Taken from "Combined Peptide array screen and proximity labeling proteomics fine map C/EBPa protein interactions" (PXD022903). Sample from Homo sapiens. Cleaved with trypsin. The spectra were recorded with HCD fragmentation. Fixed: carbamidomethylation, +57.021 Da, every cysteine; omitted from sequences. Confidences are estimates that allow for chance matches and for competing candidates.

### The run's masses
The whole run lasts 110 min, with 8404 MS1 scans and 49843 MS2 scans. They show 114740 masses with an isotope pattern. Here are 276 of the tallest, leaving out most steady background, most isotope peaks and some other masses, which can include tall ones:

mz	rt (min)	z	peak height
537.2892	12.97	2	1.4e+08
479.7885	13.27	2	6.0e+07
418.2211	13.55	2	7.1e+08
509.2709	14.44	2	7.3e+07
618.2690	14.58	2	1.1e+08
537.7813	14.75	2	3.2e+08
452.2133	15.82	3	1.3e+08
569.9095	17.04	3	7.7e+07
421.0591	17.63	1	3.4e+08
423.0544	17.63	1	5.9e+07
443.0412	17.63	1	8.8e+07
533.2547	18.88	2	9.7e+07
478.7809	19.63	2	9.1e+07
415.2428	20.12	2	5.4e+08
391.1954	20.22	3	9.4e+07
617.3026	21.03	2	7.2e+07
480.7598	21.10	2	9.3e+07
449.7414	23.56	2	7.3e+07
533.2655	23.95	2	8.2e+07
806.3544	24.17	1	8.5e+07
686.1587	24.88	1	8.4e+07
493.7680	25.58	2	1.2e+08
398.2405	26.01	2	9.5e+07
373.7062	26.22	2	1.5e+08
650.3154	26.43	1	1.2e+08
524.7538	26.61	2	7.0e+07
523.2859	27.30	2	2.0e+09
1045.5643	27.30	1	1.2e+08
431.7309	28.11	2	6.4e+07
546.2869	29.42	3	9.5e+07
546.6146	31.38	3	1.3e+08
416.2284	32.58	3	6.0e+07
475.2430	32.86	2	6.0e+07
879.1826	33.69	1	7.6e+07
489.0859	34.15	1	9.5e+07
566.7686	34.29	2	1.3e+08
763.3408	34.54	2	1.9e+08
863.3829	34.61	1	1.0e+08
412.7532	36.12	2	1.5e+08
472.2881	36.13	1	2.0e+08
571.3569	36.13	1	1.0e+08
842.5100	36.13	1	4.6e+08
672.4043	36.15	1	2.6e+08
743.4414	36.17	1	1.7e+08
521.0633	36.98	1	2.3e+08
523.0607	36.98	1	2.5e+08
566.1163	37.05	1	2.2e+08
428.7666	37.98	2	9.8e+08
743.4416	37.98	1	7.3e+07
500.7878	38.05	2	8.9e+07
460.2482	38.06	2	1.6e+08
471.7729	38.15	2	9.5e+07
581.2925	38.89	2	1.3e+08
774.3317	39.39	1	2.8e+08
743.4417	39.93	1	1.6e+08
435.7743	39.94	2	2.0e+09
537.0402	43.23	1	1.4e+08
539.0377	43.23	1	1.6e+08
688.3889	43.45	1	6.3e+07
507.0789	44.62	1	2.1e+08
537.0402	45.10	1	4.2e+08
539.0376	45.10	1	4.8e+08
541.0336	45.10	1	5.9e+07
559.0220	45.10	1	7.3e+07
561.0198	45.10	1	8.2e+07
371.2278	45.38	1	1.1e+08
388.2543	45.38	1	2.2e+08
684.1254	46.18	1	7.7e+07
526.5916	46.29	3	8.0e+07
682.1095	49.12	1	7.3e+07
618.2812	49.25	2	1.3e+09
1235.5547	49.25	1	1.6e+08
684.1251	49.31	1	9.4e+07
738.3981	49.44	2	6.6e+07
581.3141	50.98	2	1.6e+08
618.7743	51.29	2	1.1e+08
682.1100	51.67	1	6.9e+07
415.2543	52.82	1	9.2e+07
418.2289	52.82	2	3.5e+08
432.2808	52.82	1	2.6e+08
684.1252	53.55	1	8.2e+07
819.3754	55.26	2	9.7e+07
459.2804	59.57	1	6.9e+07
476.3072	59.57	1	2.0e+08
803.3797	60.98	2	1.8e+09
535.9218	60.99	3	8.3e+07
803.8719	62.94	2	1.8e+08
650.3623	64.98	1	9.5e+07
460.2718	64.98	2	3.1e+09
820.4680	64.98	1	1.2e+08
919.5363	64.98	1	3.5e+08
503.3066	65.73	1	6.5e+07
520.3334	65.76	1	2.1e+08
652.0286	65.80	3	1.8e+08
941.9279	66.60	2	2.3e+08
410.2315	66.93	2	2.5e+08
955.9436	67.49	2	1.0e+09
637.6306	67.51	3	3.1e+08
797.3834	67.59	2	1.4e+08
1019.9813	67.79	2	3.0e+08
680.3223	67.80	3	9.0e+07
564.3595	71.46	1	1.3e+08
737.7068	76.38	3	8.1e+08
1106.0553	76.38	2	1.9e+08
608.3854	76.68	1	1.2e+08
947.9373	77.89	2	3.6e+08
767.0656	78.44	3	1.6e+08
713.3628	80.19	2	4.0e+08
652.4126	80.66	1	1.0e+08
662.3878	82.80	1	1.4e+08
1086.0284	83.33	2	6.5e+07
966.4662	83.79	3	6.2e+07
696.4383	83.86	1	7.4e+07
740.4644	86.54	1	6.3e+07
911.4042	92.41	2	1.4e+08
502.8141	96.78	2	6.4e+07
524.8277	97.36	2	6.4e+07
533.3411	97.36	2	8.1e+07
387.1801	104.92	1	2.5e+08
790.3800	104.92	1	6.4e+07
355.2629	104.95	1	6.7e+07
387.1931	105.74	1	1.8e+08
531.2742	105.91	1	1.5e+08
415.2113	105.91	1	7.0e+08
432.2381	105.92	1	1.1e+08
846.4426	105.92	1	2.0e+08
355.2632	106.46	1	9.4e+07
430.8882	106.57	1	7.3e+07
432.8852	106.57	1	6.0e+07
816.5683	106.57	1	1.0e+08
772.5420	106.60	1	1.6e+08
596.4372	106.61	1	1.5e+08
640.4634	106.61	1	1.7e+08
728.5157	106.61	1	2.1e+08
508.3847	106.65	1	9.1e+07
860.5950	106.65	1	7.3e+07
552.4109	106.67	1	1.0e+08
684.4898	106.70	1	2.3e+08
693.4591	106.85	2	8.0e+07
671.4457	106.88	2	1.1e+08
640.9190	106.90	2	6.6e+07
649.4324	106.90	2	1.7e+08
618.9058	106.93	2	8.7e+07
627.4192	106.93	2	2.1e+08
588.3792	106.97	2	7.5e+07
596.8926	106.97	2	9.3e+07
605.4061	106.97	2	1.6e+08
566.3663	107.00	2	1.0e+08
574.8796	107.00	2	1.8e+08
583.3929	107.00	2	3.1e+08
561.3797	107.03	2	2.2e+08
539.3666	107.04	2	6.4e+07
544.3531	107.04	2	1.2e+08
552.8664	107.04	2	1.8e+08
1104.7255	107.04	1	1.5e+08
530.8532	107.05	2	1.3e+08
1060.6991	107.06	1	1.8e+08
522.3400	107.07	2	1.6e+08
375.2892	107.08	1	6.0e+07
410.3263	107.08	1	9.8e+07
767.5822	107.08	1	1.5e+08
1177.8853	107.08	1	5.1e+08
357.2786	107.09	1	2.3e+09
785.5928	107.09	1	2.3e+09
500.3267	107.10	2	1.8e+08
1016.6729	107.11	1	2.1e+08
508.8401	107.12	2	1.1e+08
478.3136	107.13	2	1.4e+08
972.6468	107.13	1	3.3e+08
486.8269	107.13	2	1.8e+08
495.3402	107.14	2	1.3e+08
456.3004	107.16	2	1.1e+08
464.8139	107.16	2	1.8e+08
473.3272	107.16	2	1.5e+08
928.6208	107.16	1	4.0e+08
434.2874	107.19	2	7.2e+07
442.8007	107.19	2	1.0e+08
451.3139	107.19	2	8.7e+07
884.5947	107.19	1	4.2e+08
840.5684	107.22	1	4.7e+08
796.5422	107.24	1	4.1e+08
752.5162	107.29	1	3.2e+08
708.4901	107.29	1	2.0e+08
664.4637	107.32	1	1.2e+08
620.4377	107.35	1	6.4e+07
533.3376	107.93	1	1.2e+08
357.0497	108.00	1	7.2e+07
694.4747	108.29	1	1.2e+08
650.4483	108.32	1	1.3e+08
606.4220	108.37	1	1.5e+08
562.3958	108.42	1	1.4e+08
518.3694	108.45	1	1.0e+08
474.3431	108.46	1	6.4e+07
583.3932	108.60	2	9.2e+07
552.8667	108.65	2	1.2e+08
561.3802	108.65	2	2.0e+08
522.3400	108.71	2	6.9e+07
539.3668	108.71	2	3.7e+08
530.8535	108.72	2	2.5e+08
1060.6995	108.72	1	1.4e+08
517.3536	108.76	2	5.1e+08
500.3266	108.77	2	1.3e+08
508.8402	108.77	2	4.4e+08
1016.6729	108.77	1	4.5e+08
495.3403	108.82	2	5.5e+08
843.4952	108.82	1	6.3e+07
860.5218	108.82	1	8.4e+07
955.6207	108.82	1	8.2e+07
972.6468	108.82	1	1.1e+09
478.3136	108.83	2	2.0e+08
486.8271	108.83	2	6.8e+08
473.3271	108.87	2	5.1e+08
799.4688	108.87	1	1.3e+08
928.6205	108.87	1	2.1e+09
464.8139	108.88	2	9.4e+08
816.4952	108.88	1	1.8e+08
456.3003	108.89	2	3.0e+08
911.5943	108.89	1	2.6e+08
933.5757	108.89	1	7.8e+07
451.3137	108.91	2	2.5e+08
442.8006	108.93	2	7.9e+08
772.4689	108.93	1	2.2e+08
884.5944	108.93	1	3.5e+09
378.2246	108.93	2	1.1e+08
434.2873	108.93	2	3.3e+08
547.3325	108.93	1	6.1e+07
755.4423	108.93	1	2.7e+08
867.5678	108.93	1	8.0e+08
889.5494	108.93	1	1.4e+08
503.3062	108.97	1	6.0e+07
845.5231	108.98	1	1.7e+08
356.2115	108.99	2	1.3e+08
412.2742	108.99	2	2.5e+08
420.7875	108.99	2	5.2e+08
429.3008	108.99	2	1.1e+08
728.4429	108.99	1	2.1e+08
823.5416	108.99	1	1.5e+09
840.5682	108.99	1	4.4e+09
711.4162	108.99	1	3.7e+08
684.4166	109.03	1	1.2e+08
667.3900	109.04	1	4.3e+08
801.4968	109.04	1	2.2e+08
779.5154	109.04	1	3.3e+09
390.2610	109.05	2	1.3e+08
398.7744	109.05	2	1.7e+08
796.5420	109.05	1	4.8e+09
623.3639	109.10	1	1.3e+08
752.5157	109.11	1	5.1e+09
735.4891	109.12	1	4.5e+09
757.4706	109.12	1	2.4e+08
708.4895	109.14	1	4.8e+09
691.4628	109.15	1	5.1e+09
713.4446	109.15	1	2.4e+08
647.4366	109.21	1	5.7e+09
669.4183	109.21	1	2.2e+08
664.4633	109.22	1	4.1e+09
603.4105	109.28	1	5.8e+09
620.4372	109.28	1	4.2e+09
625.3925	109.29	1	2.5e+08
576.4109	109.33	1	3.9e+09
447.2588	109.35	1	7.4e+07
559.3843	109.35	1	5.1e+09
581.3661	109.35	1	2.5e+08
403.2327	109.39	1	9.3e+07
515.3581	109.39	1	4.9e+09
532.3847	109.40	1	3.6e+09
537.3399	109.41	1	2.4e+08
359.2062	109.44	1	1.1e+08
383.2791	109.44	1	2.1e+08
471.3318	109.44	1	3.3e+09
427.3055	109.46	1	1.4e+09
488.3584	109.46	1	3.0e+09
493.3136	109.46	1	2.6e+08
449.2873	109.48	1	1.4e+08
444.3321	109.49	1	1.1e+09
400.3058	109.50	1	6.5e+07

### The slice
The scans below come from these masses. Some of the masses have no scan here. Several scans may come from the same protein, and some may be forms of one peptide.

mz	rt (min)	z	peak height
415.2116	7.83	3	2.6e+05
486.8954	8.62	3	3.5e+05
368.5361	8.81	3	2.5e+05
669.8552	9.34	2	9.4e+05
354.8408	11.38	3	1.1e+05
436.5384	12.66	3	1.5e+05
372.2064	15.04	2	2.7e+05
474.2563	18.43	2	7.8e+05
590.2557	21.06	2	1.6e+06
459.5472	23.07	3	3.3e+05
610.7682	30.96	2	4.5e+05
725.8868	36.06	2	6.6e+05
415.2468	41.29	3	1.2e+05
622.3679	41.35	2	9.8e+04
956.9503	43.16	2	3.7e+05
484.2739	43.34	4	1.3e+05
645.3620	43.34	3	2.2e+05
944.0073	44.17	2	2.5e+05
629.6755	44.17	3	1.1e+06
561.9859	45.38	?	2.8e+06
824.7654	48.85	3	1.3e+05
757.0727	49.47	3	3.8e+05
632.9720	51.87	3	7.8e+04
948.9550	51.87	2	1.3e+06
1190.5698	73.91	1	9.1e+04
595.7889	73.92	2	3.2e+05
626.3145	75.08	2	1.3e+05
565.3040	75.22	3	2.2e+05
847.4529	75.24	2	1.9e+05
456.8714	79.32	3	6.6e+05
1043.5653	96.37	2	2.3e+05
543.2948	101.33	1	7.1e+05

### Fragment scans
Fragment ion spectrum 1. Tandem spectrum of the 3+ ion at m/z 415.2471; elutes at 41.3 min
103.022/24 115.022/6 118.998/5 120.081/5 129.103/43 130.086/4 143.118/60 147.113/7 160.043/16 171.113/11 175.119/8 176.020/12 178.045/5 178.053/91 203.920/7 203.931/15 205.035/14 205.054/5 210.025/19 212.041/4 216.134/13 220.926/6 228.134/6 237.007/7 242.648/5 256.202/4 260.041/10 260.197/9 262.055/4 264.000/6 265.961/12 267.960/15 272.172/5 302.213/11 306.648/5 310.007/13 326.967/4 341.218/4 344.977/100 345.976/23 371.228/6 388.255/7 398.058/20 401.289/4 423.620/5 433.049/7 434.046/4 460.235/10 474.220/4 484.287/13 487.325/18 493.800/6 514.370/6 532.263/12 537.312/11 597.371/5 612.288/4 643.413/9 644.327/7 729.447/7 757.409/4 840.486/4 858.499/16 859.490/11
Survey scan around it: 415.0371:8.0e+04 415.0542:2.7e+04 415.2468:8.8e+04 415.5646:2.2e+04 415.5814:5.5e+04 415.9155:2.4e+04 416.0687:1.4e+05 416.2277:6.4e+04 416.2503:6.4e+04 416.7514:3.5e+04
Plausible peptides: {"GLSKEEIVQLK": "firm, 99%"}
Source protein: Transcription factor MafG (MAFG, O15525)
Annotation:
143.12  a2
129.10  y1-H2O
487.33  y4
858.50  y7
171.11  b2
537.31  y9 2+
260.20  y2
644.33  b6
147.11  y1
388.26  y3
729.45  y6
371.23  y3-NH3
493.80  y8 2+
130.09  y1-NH3
341.22  internal IVQ
840.49  y7-H2O
474.22  internal SKEE
757.41  b7

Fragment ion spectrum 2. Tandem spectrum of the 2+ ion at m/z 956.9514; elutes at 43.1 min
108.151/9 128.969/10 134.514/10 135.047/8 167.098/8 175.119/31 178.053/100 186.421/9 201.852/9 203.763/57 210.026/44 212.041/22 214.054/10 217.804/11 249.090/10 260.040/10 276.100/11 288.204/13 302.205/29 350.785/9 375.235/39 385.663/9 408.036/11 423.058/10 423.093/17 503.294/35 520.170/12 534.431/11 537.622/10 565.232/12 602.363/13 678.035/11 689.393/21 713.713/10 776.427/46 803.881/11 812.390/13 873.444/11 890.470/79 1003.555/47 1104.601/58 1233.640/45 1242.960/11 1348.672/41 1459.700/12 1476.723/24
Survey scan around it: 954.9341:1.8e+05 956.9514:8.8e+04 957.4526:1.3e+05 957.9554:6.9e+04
Plausible peptides: {"TSTM[Oxidation]QDETLNSSVQSIR": "firm, 99%"}
Source protein: ETS-related transcription factor Elf-1 (ELF1, P32519)
Annotation:
890.47  y8
1104.60  y10
1003.56  y9
776.43  y7
1233.64  y11
1348.67  y12
375.24  y3
503.29  y4
175.12  y1
1476.72  y13
689.39  y6
288.20  y2
812.39  y14 2+
602.36  y5
520.17  internal M[Oxidation]QDE
565.23  b5
1459.70  y13-NH3
803.88  y14-NH3 2+
276.10  internal M[Oxidation]Q
873.44  y8-NH3
249.09  internal TM[Oxidation]

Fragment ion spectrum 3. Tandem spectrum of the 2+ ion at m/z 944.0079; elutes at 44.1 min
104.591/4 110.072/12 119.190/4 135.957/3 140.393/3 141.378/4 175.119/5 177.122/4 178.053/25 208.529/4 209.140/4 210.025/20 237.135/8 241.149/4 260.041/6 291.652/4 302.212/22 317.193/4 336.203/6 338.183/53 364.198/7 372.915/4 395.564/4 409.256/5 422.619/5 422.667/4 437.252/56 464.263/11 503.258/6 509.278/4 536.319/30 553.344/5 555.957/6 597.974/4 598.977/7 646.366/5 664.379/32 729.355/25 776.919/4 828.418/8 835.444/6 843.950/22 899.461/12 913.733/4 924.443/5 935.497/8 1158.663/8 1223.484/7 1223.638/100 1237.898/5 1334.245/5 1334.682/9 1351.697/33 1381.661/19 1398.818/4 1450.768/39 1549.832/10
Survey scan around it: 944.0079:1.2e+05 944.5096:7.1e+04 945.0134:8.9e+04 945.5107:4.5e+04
Plausible peptides: {"TVHVVQPVQAVPEGEAAR": "firm, 99%"}
Source protein: ETS-related transcription factor Elf-1 (ELF1, P32519)
Annotation:
1223.64  y12
437.25  b4
338.18  b3
1450.77  y14
1351.70  y13
664.38  b6
536.32  b5
729.36  y7
843.95  y16 2+
110.07  immonium H
899.46  y9
464.26  internal HVVQ
1549.83  y15
1334.68  y13-NH3
828.42  y8
237.14  internal VH
1158.66  b11
935.50  precursor-NH3 2+
503.26  y5
835.44  y16-NH3 2+
336.20  internal VHV
409.26  a4
175.12  y1
646.37  b6-H2O
209.14  internal VH-CO
317.19  y3

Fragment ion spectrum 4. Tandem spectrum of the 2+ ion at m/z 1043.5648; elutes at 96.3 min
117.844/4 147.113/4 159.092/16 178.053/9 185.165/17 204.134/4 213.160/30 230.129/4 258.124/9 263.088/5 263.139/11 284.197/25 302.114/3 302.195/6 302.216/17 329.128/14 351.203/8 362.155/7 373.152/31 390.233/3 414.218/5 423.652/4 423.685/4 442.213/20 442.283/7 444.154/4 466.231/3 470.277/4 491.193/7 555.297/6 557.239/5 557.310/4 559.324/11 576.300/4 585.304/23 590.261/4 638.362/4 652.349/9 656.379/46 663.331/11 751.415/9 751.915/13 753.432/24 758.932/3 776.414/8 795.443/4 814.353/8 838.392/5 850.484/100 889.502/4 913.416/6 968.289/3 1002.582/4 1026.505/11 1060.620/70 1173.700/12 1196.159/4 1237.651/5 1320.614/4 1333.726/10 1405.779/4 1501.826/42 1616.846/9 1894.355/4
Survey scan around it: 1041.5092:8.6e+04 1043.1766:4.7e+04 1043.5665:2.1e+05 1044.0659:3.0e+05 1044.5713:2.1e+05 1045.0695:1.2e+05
Plausible peptides: {"LVAWDPACLPLPPPPPAFK": "firm, 99%"}
Source protein: CCAAT/enhancer-binding protein beta (CEBPB, P17676)
Annotation:
850.48  y8
1060.62  y10
656.38  y6
1501.83  y14
373.15  internal AWD
213.16  b2
284.20  b3
753.43  y7
585.30  b5
442.21  internal PACL
185.17  a2
159.09  immonium W
329.13  internal PAC
751.92  y14 2+ iso1
1173.70  y11
1026.51  b9
559.32  y5
1333.73  y12
258.12  internal AW
751.42  y14 2+
652.35  internal PACLPL
1616.85  y15
442.28  a4
913.42  b8
470.28  b4
230.13  internal AW-CO
147.11  y1
557.31  a5
444.15  internal DPAC
302.11  internal WD

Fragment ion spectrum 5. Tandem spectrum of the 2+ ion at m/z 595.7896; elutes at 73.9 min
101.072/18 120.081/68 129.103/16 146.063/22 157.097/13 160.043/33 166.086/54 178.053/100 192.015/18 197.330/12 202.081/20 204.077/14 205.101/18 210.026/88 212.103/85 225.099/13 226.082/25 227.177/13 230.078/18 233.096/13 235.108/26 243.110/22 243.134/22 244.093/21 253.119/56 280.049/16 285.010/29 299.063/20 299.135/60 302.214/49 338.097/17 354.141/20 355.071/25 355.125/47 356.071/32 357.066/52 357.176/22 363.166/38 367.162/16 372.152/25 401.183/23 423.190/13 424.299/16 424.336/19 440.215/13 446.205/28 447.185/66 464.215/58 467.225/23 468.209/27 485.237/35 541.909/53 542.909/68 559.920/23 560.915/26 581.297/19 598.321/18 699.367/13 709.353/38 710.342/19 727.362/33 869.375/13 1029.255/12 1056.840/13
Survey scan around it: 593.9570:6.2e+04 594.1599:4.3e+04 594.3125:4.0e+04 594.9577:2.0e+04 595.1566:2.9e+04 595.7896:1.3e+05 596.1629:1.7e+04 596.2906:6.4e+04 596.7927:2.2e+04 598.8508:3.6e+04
Plausible peptides: {"QNELLEPNSF": "firm, 99%"}
Source protein: ETS-related transcription factor Elf-1 (ELF1, P32519)
Annotation:
120.08  immonium F
447.19  y4-NH3
299.14  internal PNS
464.22  y4
253.12  y2
166.09  y1
355.13  b3-NH3
709.35  b6-H2O
485.24  b4
727.36  b6
446.21  y4-H2O
468.21  b4-NH3
235.11  y2-H2O
372.15  b3
226.08  b2-NH3
467.23  b4-H2O
357.18  internal NEL
243.11  b2
354.14  b3-H2O
710.34  b6-NH3
581.30  b5-NH3
598.32  b5
101.07  a1
367.16  y3
699.37  a6
225.10  b2-H2O

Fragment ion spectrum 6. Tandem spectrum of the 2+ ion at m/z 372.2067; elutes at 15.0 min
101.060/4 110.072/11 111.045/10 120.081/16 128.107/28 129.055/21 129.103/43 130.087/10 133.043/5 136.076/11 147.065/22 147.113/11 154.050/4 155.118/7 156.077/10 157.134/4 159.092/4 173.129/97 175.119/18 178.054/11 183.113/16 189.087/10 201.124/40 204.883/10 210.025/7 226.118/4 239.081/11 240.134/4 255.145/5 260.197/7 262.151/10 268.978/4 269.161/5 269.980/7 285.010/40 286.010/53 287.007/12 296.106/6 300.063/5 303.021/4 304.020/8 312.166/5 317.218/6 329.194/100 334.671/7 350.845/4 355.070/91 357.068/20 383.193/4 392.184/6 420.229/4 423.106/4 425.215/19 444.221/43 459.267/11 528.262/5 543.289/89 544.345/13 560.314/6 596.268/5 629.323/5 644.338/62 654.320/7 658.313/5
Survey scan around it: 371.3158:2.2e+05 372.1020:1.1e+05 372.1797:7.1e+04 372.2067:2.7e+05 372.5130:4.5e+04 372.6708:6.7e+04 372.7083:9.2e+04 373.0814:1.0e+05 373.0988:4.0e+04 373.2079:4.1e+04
Plausible peptides: {"VTVDGPR": "firm, 99%"}
Source protein: Runt-related transcription factor 2 (RUNX2, Q13950) (or a close relative)
Annotation:
329.19  y3
173.13  a2
543.29  y5
644.34  y6
444.22  y4
201.12  b2
175.12  y1
183.11  b2-H2O
255.15  y2-NH3
312.17  y3-NH3

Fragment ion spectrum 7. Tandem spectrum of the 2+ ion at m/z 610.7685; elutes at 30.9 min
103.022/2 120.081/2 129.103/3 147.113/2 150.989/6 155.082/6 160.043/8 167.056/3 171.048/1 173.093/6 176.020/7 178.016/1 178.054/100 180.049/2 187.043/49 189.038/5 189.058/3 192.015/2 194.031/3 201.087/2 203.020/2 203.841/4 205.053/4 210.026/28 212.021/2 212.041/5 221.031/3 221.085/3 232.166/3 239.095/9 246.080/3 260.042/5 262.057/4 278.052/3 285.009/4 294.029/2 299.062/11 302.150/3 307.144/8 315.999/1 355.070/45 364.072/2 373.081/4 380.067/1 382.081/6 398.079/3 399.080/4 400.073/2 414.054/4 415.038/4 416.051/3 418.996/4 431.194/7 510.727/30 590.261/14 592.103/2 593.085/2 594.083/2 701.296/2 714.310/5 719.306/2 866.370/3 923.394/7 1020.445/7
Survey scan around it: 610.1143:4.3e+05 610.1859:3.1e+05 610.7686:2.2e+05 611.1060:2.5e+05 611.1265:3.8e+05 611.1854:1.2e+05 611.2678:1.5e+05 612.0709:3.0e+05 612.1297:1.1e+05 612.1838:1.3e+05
Plausible peptides: {"AEPGFEPADCK": "firm, 99%"}
Source protein: CCAAT/enhancer-binding protein beta (CEBPB, P17676)
Annotation:
510.73  y9 2+
590.26  y5
307.14  y2
1020.45  y9
923.39  y8
173.09  a2
129.10  y1-H2O
866.37  y7
201.09  b2
701.30  y6-H2O
719.31  y6
147.11  y1
120.08  immonium F

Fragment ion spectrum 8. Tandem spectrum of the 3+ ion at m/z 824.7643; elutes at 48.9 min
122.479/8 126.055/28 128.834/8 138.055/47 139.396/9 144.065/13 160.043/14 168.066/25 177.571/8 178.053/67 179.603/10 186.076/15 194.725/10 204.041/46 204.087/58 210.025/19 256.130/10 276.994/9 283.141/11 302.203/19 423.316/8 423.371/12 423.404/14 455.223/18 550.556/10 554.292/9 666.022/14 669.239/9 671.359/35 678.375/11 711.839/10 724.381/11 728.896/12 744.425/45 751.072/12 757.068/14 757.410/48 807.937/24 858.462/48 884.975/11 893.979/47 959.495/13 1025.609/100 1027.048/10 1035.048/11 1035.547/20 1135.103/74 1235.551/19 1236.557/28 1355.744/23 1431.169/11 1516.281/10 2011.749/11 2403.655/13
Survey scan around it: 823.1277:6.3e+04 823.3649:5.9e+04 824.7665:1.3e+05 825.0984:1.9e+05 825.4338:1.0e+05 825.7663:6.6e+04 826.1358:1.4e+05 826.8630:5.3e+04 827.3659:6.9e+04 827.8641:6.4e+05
Plausible peptides: unassigned

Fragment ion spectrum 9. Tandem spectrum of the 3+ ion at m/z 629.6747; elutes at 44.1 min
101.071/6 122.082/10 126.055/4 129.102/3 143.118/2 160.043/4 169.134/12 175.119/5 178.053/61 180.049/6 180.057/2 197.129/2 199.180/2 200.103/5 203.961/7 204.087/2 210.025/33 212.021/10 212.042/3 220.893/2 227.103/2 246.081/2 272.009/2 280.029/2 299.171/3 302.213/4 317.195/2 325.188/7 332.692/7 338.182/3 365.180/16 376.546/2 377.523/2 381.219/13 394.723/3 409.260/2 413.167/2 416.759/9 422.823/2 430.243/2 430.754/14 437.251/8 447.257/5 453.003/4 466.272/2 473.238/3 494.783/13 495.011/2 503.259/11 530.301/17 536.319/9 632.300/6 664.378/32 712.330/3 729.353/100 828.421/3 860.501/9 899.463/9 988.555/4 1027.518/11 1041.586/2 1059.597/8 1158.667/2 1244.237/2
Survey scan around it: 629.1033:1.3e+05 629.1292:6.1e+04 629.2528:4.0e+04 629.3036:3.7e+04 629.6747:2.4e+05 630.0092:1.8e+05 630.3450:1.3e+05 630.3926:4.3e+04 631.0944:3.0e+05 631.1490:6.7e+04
The same neutral mass as scan 3, in a different charge state and at about the same time. Recurring here: that scan's b6, b11, y1, y3, y5, y7, y8 and y9.
Plausible peptides: {"TVHVVQPVQAVPEGEAAR": "firm, 99%"}
Source protein: ETS-related transcription factor Elf-1 (ELF1, P32519)
Annotation:
729.35  y7
664.38  b6
530.30  b10 2+
365.18  y7 2+
430.75  b8 2+
494.78  b9 2+
381.22  b7 2+
169.13  internal PV-CO
503.26  y5
1027.52  y10
860.50  b8
536.32  b5
899.46  y9
437.25  b4
1059.60  b10
332.69  b6 2+
325.19  internal VQP
101.07  immonium Q
632.30  y6
200.10  internal QA
175.12  y1
988.56  b9
338.18  b3
828.42  y8
299.17  internal VQA
712.33  y7-NH3
197.13  internal PV
317.20  y3
227.10  internal PE
1158.67  b11
413.17  internal PEGE
1041.59  b10-H2O

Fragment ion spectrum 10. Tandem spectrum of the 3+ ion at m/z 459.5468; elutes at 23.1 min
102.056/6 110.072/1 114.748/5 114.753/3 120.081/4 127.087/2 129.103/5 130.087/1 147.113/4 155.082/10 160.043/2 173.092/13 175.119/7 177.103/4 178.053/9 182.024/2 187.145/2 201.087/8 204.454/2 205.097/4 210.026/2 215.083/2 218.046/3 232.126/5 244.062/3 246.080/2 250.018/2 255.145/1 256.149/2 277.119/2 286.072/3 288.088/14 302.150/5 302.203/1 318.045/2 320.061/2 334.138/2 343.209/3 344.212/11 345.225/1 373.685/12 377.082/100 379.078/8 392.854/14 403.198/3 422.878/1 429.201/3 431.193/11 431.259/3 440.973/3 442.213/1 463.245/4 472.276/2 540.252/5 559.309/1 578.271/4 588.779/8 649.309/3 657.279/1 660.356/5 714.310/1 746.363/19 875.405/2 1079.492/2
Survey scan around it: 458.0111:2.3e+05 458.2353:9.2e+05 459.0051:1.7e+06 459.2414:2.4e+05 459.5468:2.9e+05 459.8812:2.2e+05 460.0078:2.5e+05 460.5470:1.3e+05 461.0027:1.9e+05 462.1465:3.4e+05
Compared with scan 7, the neutral mass is about 156.10 Da heavier. The peaks in common include scan 7's b2. Moved by the same mass, divided by the ion's charge: scan 7's y2 to 463.25 (y3 here), y5 to 746.36 (y6 here), y6 to 875.41 (y7 here), y8 to 1079.49 (y9 here), y9 2+ to 588.78 (y10 2+ here).
Plausible peptides: {"AEPGFEPADCKR": "firm, 99%"}
Source protein: CCAAT/enhancer-binding protein beta (CEBPB, P17676)
Annotation:
746.36  y6
392.85  y10 3+
173.09  a2
373.69  y6 2+
431.19  internal EPGF
201.09  b2
588.78  y10 2+
175.12  y1
102.06  immonium E
540.25  y9 2+
302.15  internal PGF
232.13  y3 2+
463.25  y3
120.08  immonium F
578.27  y4
429.20  y7-H2O 2+
649.31  y5
1079.49  y9
875.41  y7
334.14  internal GFE

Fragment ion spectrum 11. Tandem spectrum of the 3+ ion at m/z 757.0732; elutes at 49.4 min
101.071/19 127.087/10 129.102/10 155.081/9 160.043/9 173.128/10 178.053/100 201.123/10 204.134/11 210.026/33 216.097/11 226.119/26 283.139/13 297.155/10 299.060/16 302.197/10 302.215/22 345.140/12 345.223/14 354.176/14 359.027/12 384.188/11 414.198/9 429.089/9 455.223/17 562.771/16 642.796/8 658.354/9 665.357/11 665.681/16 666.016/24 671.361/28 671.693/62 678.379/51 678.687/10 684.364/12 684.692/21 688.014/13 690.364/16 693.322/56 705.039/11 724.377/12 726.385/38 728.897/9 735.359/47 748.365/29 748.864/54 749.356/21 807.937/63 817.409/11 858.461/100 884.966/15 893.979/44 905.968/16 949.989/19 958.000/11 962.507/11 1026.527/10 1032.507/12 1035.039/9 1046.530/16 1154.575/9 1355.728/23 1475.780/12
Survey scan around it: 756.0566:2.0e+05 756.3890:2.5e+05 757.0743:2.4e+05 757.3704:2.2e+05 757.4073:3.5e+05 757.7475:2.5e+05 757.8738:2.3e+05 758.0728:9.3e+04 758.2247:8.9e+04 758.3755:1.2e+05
Plausible peptides: {"VTGPQATTGTPLVTMRPASQAGK": "good, 90%"}
Source protein: Host cell factor 1 (HCFC1, P51610)
Annotation:
858.46  y17 2+
807.94  y16 2+
671.69  y20 3+ iso1
678.38  y13 2+
893.98  y18 2+
671.36  y20 3+
1355.73  y13
101.07  immonium Q
455.22  internal PASQA
1046.53  y10
690.36  y21 3+
884.97  y18-H2O 2+
354.18  internal GPQA
283.14  internal GPQ
958.00  y19 2+
204.13  y2
384.19  internal TGPQ
297.16  internal PQA
1026.53  y21-NH3 2+
129.10  y1-H2O
201.12  b2
173.13  a2
658.35  y7
728.90  y14 2+
1035.04  y21 2+

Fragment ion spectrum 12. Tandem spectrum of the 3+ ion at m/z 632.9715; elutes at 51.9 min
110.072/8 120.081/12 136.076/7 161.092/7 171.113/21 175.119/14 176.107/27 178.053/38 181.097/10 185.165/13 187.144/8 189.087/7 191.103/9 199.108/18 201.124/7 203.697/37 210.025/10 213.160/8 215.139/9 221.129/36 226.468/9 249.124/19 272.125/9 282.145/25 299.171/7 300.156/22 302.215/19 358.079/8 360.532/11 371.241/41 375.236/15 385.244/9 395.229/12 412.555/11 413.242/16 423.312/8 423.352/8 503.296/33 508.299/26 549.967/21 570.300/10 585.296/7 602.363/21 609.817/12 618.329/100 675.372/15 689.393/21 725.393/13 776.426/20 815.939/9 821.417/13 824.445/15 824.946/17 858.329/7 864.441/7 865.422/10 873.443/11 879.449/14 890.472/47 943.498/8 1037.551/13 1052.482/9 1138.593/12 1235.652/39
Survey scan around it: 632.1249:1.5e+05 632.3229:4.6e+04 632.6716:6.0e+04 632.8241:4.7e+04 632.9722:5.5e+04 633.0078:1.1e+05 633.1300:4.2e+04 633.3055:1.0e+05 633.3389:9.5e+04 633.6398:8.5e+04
Against scan 2, this peptide measures about 16.00 Da lighter. The peaks in common include that scan's y1, y3, y4, y5, y6, y7 and y8.
Plausible peptides: {"TSTMQDETLNSSVQSIR": "firm, 99%"}
Source protein: ETS-related transcription factor Elf-1 (ELF1, P32519)
Annotation:
890.47  y8
503.30  y4
689.39  y6
602.36  y5
776.43  y7
375.24  y3
175.12  y1
873.44  y8-NH3
272.13  b3-H2O
161.09  a2
189.09  b2

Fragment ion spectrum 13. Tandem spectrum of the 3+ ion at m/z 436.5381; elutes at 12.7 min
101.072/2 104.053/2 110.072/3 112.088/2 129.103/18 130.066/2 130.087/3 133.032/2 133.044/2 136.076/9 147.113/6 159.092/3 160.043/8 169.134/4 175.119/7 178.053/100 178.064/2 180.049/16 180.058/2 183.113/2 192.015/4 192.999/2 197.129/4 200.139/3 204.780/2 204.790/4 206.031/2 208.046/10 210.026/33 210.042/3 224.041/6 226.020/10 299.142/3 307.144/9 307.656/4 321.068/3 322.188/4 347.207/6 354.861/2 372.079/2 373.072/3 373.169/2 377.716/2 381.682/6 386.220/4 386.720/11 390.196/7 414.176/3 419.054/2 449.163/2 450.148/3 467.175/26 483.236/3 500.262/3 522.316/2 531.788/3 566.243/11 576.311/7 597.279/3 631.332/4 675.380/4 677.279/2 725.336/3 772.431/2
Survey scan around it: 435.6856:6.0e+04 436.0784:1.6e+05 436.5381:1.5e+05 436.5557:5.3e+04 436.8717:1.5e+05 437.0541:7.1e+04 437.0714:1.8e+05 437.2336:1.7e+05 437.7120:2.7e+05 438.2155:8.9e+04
Plausible peptides: {"KAWNNQVCCK": "firm, 99%"}
Source protein: Host cell factor 1 (HCFC1, P51610)
Annotation:
467.18  y3
129.10  y1-H2O
566.24  y4
307.14  y2
147.11  y1
386.22  b3
307.66  b5 2+
130.09  y1-NH3
725.34  b6-NH3
483.24  b4-NH3
299.14  b5-NH3 2+
597.28  b5-NH3
450.15  y3-NH3
200.14  b2
500.26  b4
159.09  immonium W
449.16  y3-H2O
133.04  immonium C(cam)
101.07  immonium Q
677.28  y5-NH3
183.11  b2-NH3

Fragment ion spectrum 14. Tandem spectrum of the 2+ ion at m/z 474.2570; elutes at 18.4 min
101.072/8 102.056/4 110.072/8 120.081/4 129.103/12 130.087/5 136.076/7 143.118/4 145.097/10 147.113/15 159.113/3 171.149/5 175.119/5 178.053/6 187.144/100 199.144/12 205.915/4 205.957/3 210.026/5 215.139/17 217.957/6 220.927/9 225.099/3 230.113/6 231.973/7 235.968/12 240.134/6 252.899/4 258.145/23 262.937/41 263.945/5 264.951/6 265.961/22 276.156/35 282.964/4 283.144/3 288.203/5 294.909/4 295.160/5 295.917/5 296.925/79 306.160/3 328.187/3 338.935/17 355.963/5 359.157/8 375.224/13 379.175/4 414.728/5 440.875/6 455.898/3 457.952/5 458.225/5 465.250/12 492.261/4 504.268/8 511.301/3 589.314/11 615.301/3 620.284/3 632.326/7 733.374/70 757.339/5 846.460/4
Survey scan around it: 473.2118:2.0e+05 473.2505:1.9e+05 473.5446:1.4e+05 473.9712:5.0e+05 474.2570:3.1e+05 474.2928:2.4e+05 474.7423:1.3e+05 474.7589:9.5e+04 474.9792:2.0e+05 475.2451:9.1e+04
Plausible peptides: {"TLTQEVEK": "firm, 99%"}
Source protein: ETS-related transcription factor Elf-1 (ELF1, P32519)
Annotation:
187.14  a2
733.37  y6
276.16  y2
258.15  y2-H2O
215.14  b2
147.11  y1
375.22  y3
129.10  y1-H2O
465.25  precursor-H2O 2+
359.16  internal TQE
101.07  immonium Q
504.27  y4
632.33  y5
230.11  internal TQ
414.73  y7-H2O 2+
130.09  y1-NH3
458.23  internal TQEV
846.46  y7
102.06  immonium E
615.30  y5-NH3

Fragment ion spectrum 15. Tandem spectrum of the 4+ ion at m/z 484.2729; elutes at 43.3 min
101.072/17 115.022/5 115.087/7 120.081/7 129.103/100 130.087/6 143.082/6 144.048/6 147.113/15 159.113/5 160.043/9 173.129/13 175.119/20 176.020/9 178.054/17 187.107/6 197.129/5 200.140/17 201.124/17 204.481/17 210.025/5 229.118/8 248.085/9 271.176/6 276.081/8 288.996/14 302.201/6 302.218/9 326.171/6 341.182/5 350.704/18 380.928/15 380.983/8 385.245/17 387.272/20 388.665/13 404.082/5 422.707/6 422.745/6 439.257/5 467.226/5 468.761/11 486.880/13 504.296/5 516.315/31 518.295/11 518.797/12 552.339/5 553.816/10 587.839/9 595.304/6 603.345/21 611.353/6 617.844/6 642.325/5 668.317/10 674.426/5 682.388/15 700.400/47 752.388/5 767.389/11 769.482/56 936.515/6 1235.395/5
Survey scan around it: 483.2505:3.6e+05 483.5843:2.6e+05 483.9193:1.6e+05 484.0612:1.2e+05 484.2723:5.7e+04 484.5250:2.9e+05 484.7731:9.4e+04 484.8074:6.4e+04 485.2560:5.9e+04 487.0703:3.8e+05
Plausible peptides: {"AAKPKDPVEVAQPSEVLR": "firm, 99%"}
Source protein: ETS-related transcription factor Elf-1 (ELF1, P32519)
Annotation:
700.40  y6
516.32  y4
603.35  y5
175.12  y1
387.27  y3
350.70  y6 2+
101.07  immonium Q
682.39  y6-H2O
518.80  b10 2+ iso1
518.30  b10 2+
468.76  b9 2+
553.82  b11 2+
115.09  a2
326.17  internal PVE
617.84  b12 2+
611.35  b6
271.18  b3
143.08  b2
936.52  b9
341.18  internal PKD

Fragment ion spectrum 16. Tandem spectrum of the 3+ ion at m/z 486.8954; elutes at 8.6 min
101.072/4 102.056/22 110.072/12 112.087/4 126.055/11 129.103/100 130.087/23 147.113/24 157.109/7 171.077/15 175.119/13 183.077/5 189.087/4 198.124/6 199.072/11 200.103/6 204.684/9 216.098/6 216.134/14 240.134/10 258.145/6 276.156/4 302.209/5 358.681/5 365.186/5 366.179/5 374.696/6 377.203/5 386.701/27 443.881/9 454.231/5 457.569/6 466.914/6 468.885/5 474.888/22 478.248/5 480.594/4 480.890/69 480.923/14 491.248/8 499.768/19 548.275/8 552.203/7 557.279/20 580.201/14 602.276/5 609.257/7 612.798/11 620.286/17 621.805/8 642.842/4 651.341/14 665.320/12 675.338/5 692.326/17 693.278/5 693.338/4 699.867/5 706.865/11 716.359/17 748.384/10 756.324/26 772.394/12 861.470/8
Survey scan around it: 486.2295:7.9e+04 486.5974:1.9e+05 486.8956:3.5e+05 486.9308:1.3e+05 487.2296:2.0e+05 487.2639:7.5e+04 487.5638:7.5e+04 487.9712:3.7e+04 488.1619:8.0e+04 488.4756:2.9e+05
Plausible peptides: {"ESEDHLKENTEK": "firm, 99%"}
Source protein: ETS-related transcription factor Elf-1 (ELF1, P32519)
Annotation:
129.10  y1-H2O
480.89  precursor-H2O 3+
147.11  y1
130.09  y1-NH3
102.06  a1
557.28  y9 2+
499.77  y8 2+
620.29  y5
580.20  b5-H2O
665.32  y11 2+
110.07  immonium H
199.07  b2-H2O
612.80  y10-H2O 2+
748.38  y6
443.88  y11 3+
491.25  y4
548.28  y9-H2O 2+
861.47  y7
621.81  y10 2+
374.70  y6 2+
258.15  y2-H2O
216.10  internal NT
366.18  y6-NH3 2+
693.28  b6-H2O
377.20  y3
602.28  y5-H2O
189.09  a2
276.16  y2

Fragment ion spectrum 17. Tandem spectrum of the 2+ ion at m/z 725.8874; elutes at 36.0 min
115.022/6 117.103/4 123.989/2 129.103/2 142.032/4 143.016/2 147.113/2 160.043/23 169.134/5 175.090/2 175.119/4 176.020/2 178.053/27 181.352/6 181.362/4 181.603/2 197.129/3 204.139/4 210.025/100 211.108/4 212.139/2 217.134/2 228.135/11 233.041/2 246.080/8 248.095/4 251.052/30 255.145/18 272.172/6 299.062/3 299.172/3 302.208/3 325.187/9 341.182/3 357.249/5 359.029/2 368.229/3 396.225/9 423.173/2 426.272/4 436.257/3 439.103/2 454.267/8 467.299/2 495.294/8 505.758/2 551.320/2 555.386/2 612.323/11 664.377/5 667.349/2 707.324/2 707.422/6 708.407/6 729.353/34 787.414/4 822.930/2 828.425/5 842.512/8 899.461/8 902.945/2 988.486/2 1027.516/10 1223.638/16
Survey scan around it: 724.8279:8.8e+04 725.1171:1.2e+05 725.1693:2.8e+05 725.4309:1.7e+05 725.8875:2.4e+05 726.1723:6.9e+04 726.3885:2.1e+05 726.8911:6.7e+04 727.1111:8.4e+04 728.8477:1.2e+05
Against scan 3, this peptide measures about 436.24 Da lighter. Shared peaks include scan 3's y1, y7, y8, y9 and y12. Moved by the same mass: that scan's b6 to 228.14 (b2 here).
Plausible peptides: {"VQPVQAVPEGEAAR": "firm, 99%"}
Source protein: ETS-related transcription factor Elf-1 (ELF1, P32519)
Annotation:
729.35  y7
1223.64  y12
228.14  b2
612.32  y12 2+
1027.52  y10
396.23  internal PVQA
325.19  b3
495.29  internal PVQAV
899.46  y9
828.43  y8
175.12  y1
211.11  b2-NH3
299.17  internal VQA
667.35  y13-H2O 2+

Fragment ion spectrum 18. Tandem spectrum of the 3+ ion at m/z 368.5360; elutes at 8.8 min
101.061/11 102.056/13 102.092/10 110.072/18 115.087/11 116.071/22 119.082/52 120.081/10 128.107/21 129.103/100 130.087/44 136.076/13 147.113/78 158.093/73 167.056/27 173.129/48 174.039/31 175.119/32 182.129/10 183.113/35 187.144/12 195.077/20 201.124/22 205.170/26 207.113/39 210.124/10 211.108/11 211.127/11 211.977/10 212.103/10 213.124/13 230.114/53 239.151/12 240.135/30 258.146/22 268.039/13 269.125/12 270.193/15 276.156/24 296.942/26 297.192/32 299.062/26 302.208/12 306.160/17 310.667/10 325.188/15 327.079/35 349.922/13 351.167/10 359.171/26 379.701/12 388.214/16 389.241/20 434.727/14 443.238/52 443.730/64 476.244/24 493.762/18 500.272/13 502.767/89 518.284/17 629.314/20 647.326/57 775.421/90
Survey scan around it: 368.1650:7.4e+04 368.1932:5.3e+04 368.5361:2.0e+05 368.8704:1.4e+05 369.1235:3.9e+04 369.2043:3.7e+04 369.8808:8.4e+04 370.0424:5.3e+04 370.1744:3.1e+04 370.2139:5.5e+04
Plausible peptides: {"VTQKEELEK": "firm, 99%"}
Source protein: Transcription factor MafG (MAFG, O15525)
Annotation:
129.10  y1-H2O
775.42  y6
502.77  y8 2+
147.11  y1
443.73  y7-NH3 2+
647.33  y5
230.11  internal TQ
443.24  y7-H2O 2+
173.13  a2
130.09  y1-NH3
183.11  b2-H2O
276.16  y2
201.12  b2
258.15  y2-H2O
629.31  y5-H2O
389.24  y3
493.76  y8-H2O 2+
518.28  y4
388.21  y6 2+
500.27  y4-H2O
102.06  immonium E
379.70  y6-NH3 2+
212.10  internal TQ-H2O

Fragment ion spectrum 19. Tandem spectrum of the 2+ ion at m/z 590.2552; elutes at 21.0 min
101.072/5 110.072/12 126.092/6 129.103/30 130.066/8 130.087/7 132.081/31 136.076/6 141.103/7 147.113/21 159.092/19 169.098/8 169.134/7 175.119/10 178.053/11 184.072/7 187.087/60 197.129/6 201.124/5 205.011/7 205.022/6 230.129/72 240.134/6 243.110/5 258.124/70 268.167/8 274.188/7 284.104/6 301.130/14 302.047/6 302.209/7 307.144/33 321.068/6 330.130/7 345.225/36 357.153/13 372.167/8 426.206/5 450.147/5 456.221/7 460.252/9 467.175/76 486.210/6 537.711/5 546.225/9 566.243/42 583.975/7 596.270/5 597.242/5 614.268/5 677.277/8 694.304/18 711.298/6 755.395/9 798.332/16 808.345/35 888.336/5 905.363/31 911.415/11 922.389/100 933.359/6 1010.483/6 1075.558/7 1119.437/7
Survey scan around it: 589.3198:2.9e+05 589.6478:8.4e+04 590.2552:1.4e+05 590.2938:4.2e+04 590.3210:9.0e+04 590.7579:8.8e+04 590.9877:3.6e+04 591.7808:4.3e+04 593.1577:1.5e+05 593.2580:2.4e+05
Compared with scan 13, the neutral mass is about 128.10 Da lighter. Shared peaks include that scan's y1, y2, y3 and y4. Shifted by that mass: scan 13's b3 to 258.12 (b2 here), b4 to 372.17 (b3 here).
Plausible peptides: {"AWNNQVCCK": "firm, 99%"}
Source protein: Host cell factor 1 (HCFC1, P51610)
Annotation:
922.39  y7
467.18  y3
230.13  a2
258.12  b2
566.24  y4
808.35  y6
307.14  y2
905.36  y7-NH3
129.10  y1-H2O
147.11  y1
159.09  immonium W
694.30  y5
301.13  internal WN
357.15  internal NNQ
546.23  y8-NH3 2+
372.17  b3
677.28  y5-NH3
130.09  y1-NH3
456.22  internal NNQV
486.21  b4
321.07  internal CC
101.07  immonium Q
450.15  y3-NH3
597.24  b5-NH3
243.11  internal NQ
614.27  b5

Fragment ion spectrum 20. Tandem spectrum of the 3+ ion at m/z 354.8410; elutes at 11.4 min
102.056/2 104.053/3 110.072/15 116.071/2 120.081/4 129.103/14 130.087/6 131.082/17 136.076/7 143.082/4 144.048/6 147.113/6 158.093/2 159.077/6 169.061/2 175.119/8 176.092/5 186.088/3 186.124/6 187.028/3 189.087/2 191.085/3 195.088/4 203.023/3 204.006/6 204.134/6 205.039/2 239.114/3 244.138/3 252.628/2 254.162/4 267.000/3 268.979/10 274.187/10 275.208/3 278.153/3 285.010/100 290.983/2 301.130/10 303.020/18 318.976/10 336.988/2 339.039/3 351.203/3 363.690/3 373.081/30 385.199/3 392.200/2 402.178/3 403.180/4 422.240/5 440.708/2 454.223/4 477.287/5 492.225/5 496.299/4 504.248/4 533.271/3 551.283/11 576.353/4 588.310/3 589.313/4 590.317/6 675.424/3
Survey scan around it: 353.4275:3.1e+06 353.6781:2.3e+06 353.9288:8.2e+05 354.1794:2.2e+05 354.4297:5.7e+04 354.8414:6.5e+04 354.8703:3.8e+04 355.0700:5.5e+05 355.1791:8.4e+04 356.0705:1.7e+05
Plausible peptides: {"RPMSSPEMK": "good, 90%"}
Source protein: Host cell factor 1 (HCFC1, P51610)
Annotation:
129.10  y1-H2O
130.09  y1-NH3
147.11  y1
504.25  y4
254.16  b2
454.22  b4-H2O
104.05  immonium M
278.15  y2
385.20  b3
252.63  y4 2+
102.06  immonium E

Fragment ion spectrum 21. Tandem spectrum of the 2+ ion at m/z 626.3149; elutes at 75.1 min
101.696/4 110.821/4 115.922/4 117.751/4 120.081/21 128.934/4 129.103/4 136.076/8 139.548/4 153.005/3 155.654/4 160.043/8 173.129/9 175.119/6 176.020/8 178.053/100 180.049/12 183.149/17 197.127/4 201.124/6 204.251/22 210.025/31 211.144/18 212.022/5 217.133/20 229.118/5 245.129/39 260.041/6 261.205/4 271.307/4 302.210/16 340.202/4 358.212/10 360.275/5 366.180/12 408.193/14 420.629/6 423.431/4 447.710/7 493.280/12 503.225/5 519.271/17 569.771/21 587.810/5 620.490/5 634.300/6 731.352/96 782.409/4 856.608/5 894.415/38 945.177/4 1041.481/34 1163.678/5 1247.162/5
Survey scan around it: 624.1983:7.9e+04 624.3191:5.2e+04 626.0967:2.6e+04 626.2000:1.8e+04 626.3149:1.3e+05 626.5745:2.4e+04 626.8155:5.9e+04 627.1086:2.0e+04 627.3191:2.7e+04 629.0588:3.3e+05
Plausible peptides: {"LPFYPDMVNR": "firm, 99%"}
Source protein: Nuclear RNA export factor 3 (NXF3, Q9H4D5)
Annotation:
731.35  y6
245.13  internal PF
894.42  y7
1041.48  y8
120.08  immonium F
569.77  y9 2+
217.13  internal PF-CO
211.14  b2
183.15  a2
519.27  y4
408.19  internal PFY
366.18  y6 2+
358.21  b3
136.08  immonium Y
447.71  y7 2+
634.30  y5
175.12  y1
340.20  b3-H2O

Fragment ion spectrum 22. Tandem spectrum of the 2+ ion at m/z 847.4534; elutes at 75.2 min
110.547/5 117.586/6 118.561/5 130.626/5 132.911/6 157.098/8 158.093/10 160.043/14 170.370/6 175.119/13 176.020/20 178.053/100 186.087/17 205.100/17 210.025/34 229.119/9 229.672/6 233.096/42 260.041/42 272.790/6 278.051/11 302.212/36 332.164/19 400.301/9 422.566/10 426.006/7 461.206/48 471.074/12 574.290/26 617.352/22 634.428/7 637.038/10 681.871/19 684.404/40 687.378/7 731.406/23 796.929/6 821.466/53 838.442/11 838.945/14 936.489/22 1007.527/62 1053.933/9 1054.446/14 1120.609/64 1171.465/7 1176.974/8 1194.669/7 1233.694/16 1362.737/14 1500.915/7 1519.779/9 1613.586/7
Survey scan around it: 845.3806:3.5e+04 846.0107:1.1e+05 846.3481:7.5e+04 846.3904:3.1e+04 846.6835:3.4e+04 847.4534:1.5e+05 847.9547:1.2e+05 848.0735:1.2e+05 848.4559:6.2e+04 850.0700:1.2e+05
Plausible peptides: {"TMVEIIADHPAELVR": "firm, 99%"}
Source protein: Runt-related transcription factor 2 (RUNX2, Q13950)
Annotation:
1120.61  y10
1007.53  y9
821.47  y7
461.21  b4
233.10  b2
684.40  y6
574.29  b5
731.41  y13 2+
617.35  y11 2+
936.49  y8
681.87  y12 2+
332.16  b3
205.10  a2
1233.69  y11
838.95  precursor-NH3 2+
1362.74  y12
175.12  y1
838.44  precursor-H2O 2+
158.09  y1-NH3
229.12  internal VE
1519.78  b14
687.38  b6
796.93  y14 2+

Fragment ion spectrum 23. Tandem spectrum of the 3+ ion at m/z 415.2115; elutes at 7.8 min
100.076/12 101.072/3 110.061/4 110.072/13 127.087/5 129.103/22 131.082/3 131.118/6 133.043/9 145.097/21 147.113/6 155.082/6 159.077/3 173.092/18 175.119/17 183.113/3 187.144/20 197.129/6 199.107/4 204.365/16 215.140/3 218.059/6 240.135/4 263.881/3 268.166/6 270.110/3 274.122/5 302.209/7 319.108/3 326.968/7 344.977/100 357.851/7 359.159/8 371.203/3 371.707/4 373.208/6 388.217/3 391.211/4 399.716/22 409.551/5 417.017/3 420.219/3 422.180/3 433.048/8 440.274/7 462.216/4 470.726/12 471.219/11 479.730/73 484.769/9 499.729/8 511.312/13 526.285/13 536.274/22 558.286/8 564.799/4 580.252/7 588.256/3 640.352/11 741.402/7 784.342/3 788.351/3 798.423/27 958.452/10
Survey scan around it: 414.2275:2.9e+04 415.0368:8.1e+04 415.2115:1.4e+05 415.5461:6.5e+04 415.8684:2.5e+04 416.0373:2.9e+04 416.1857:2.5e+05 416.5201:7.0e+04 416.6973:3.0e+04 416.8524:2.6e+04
Plausible peptides: {"ATLCGTEAHKR": "firm, 99%"}
Source protein: Nuclear RNA export factor 3 (NXF3, Q9H4D5)
Annotation:
479.73  y8 2+
798.42  y7
536.27  y9 2+
399.72  y7 2+
145.10  a2
187.14  internal TL-CO
173.09  b2
175.12  y1
110.07  immonium H
511.31  y4
470.73  y8-H2O 2+
640.35  y5
958.45  y8
133.04  immonium C(cam)
359.16  internal GTEA
741.40  y6
440.27  y3
357.85  y9 3+
197.13  internal TL-H2O
268.17  b3-H2O
155.08  b2-H2O
218.06  internal CG
274.12  internal LC
371.20  y6 2+
131.08  internal GT-CO
319.11  internal CGT
159.08  internal GT
215.14  internal TL

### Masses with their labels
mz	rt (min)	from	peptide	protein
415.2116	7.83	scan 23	ATLCGTEAHKR	NXF3
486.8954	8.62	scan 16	ESEDHLKENTEK	ELF1
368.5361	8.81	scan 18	VTQKEELEK	MAFG
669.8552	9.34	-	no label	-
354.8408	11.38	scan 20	RPMSSPEMK	HCFC1
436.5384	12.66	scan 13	KAWNNQVCCK	HCFC1
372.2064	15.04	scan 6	VTVDGPR	RUNX2 (or a close relative)
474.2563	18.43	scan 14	TLTQEVEK	ELF1
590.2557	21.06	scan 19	AWNNQVCCK	HCFC1
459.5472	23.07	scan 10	AEPGFEPADCKR	CEBPB
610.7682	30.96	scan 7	AEPGFEPADCK	CEBPB
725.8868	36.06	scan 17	VQPVQAVPEGEAAR	ELF1
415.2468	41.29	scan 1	GLSKEEIVQLK	MAFG
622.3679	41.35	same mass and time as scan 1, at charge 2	GLSKEEIVQLK	MAFG
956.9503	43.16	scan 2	TSTM[Oxidation]QDETLNSSVQSIR	ELF1
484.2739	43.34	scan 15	AAKPKDPVEVAQPSEVLR	ELF1
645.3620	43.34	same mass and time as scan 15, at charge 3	AAKPKDPVEVAQPSEVLR	ELF1
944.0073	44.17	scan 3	TVHVVQPVQAVPEGEAAR	ELF1
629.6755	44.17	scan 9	TVHVVQPVQAVPEGEAAR	ELF1
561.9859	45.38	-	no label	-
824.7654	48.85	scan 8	no label	-
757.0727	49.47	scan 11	VTGPQATTGTPLVTMRPASQAGK	HCFC1
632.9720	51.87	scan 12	TSTMQDETLNSSVQSIR	ELF1
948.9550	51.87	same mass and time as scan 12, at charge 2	TSTMQDETLNSSVQSIR	ELF1
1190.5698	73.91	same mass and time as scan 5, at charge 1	QNELLEPNSF	ELF1
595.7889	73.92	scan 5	QNELLEPNSF	ELF1
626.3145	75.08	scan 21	LPFYPDMVNR	NXF3
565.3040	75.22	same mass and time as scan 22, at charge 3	TMVEIIADHPAELVR	RUNX2
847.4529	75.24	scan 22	TMVEIIADHPAELVR	RUNX2
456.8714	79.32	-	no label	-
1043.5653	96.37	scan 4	LVAWDPACLPLPPPPPAFK	CEBPB
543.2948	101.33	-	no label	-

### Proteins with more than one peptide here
- Scans 1 and 18: 2 peptides of Transcription factor MafG (MAFG, O15525). These scans cover residues 43-53 and 73-81 of its 162 residues.
- Scans 2, 3, 5, 9, 12, 14, 15, 16 and 17: 7 peptides of ETS-related transcription factor Elf-1 (ELF1, P32519). These scans cover residues 352-369, 385-419, 564-571, 573-584 and 610-619 of its 619 residues.
- Scans 4, 7 and 10: 3 peptides of CCAAT/enhancer-binding protein beta (CEBPB, P17676). These scans cover residues 4-22 and 175-186 of its 345 residues.
- Scans 6 and 22: 2 peptides of Runt-related transcription factor 2 (RUNX2, Q13950). These scans cover residues 101-115 and 219-225 of its 521 residues. 1 of the peptides could also come from a close relative.
- Scans 11, 13, 19 and 20: 4 peptides of Host cell factor 1 (HCFC1, P51610). These scans cover residues 345-354, 489-511 and 2016-2024 of its 2035 residues.
- Scans 21 and 23: 2 peptides of Nuclear RNA export factor 3 (NXF3, Q9H4D5). These scans cover residues 226-235 and 317-327 of its 531 residues.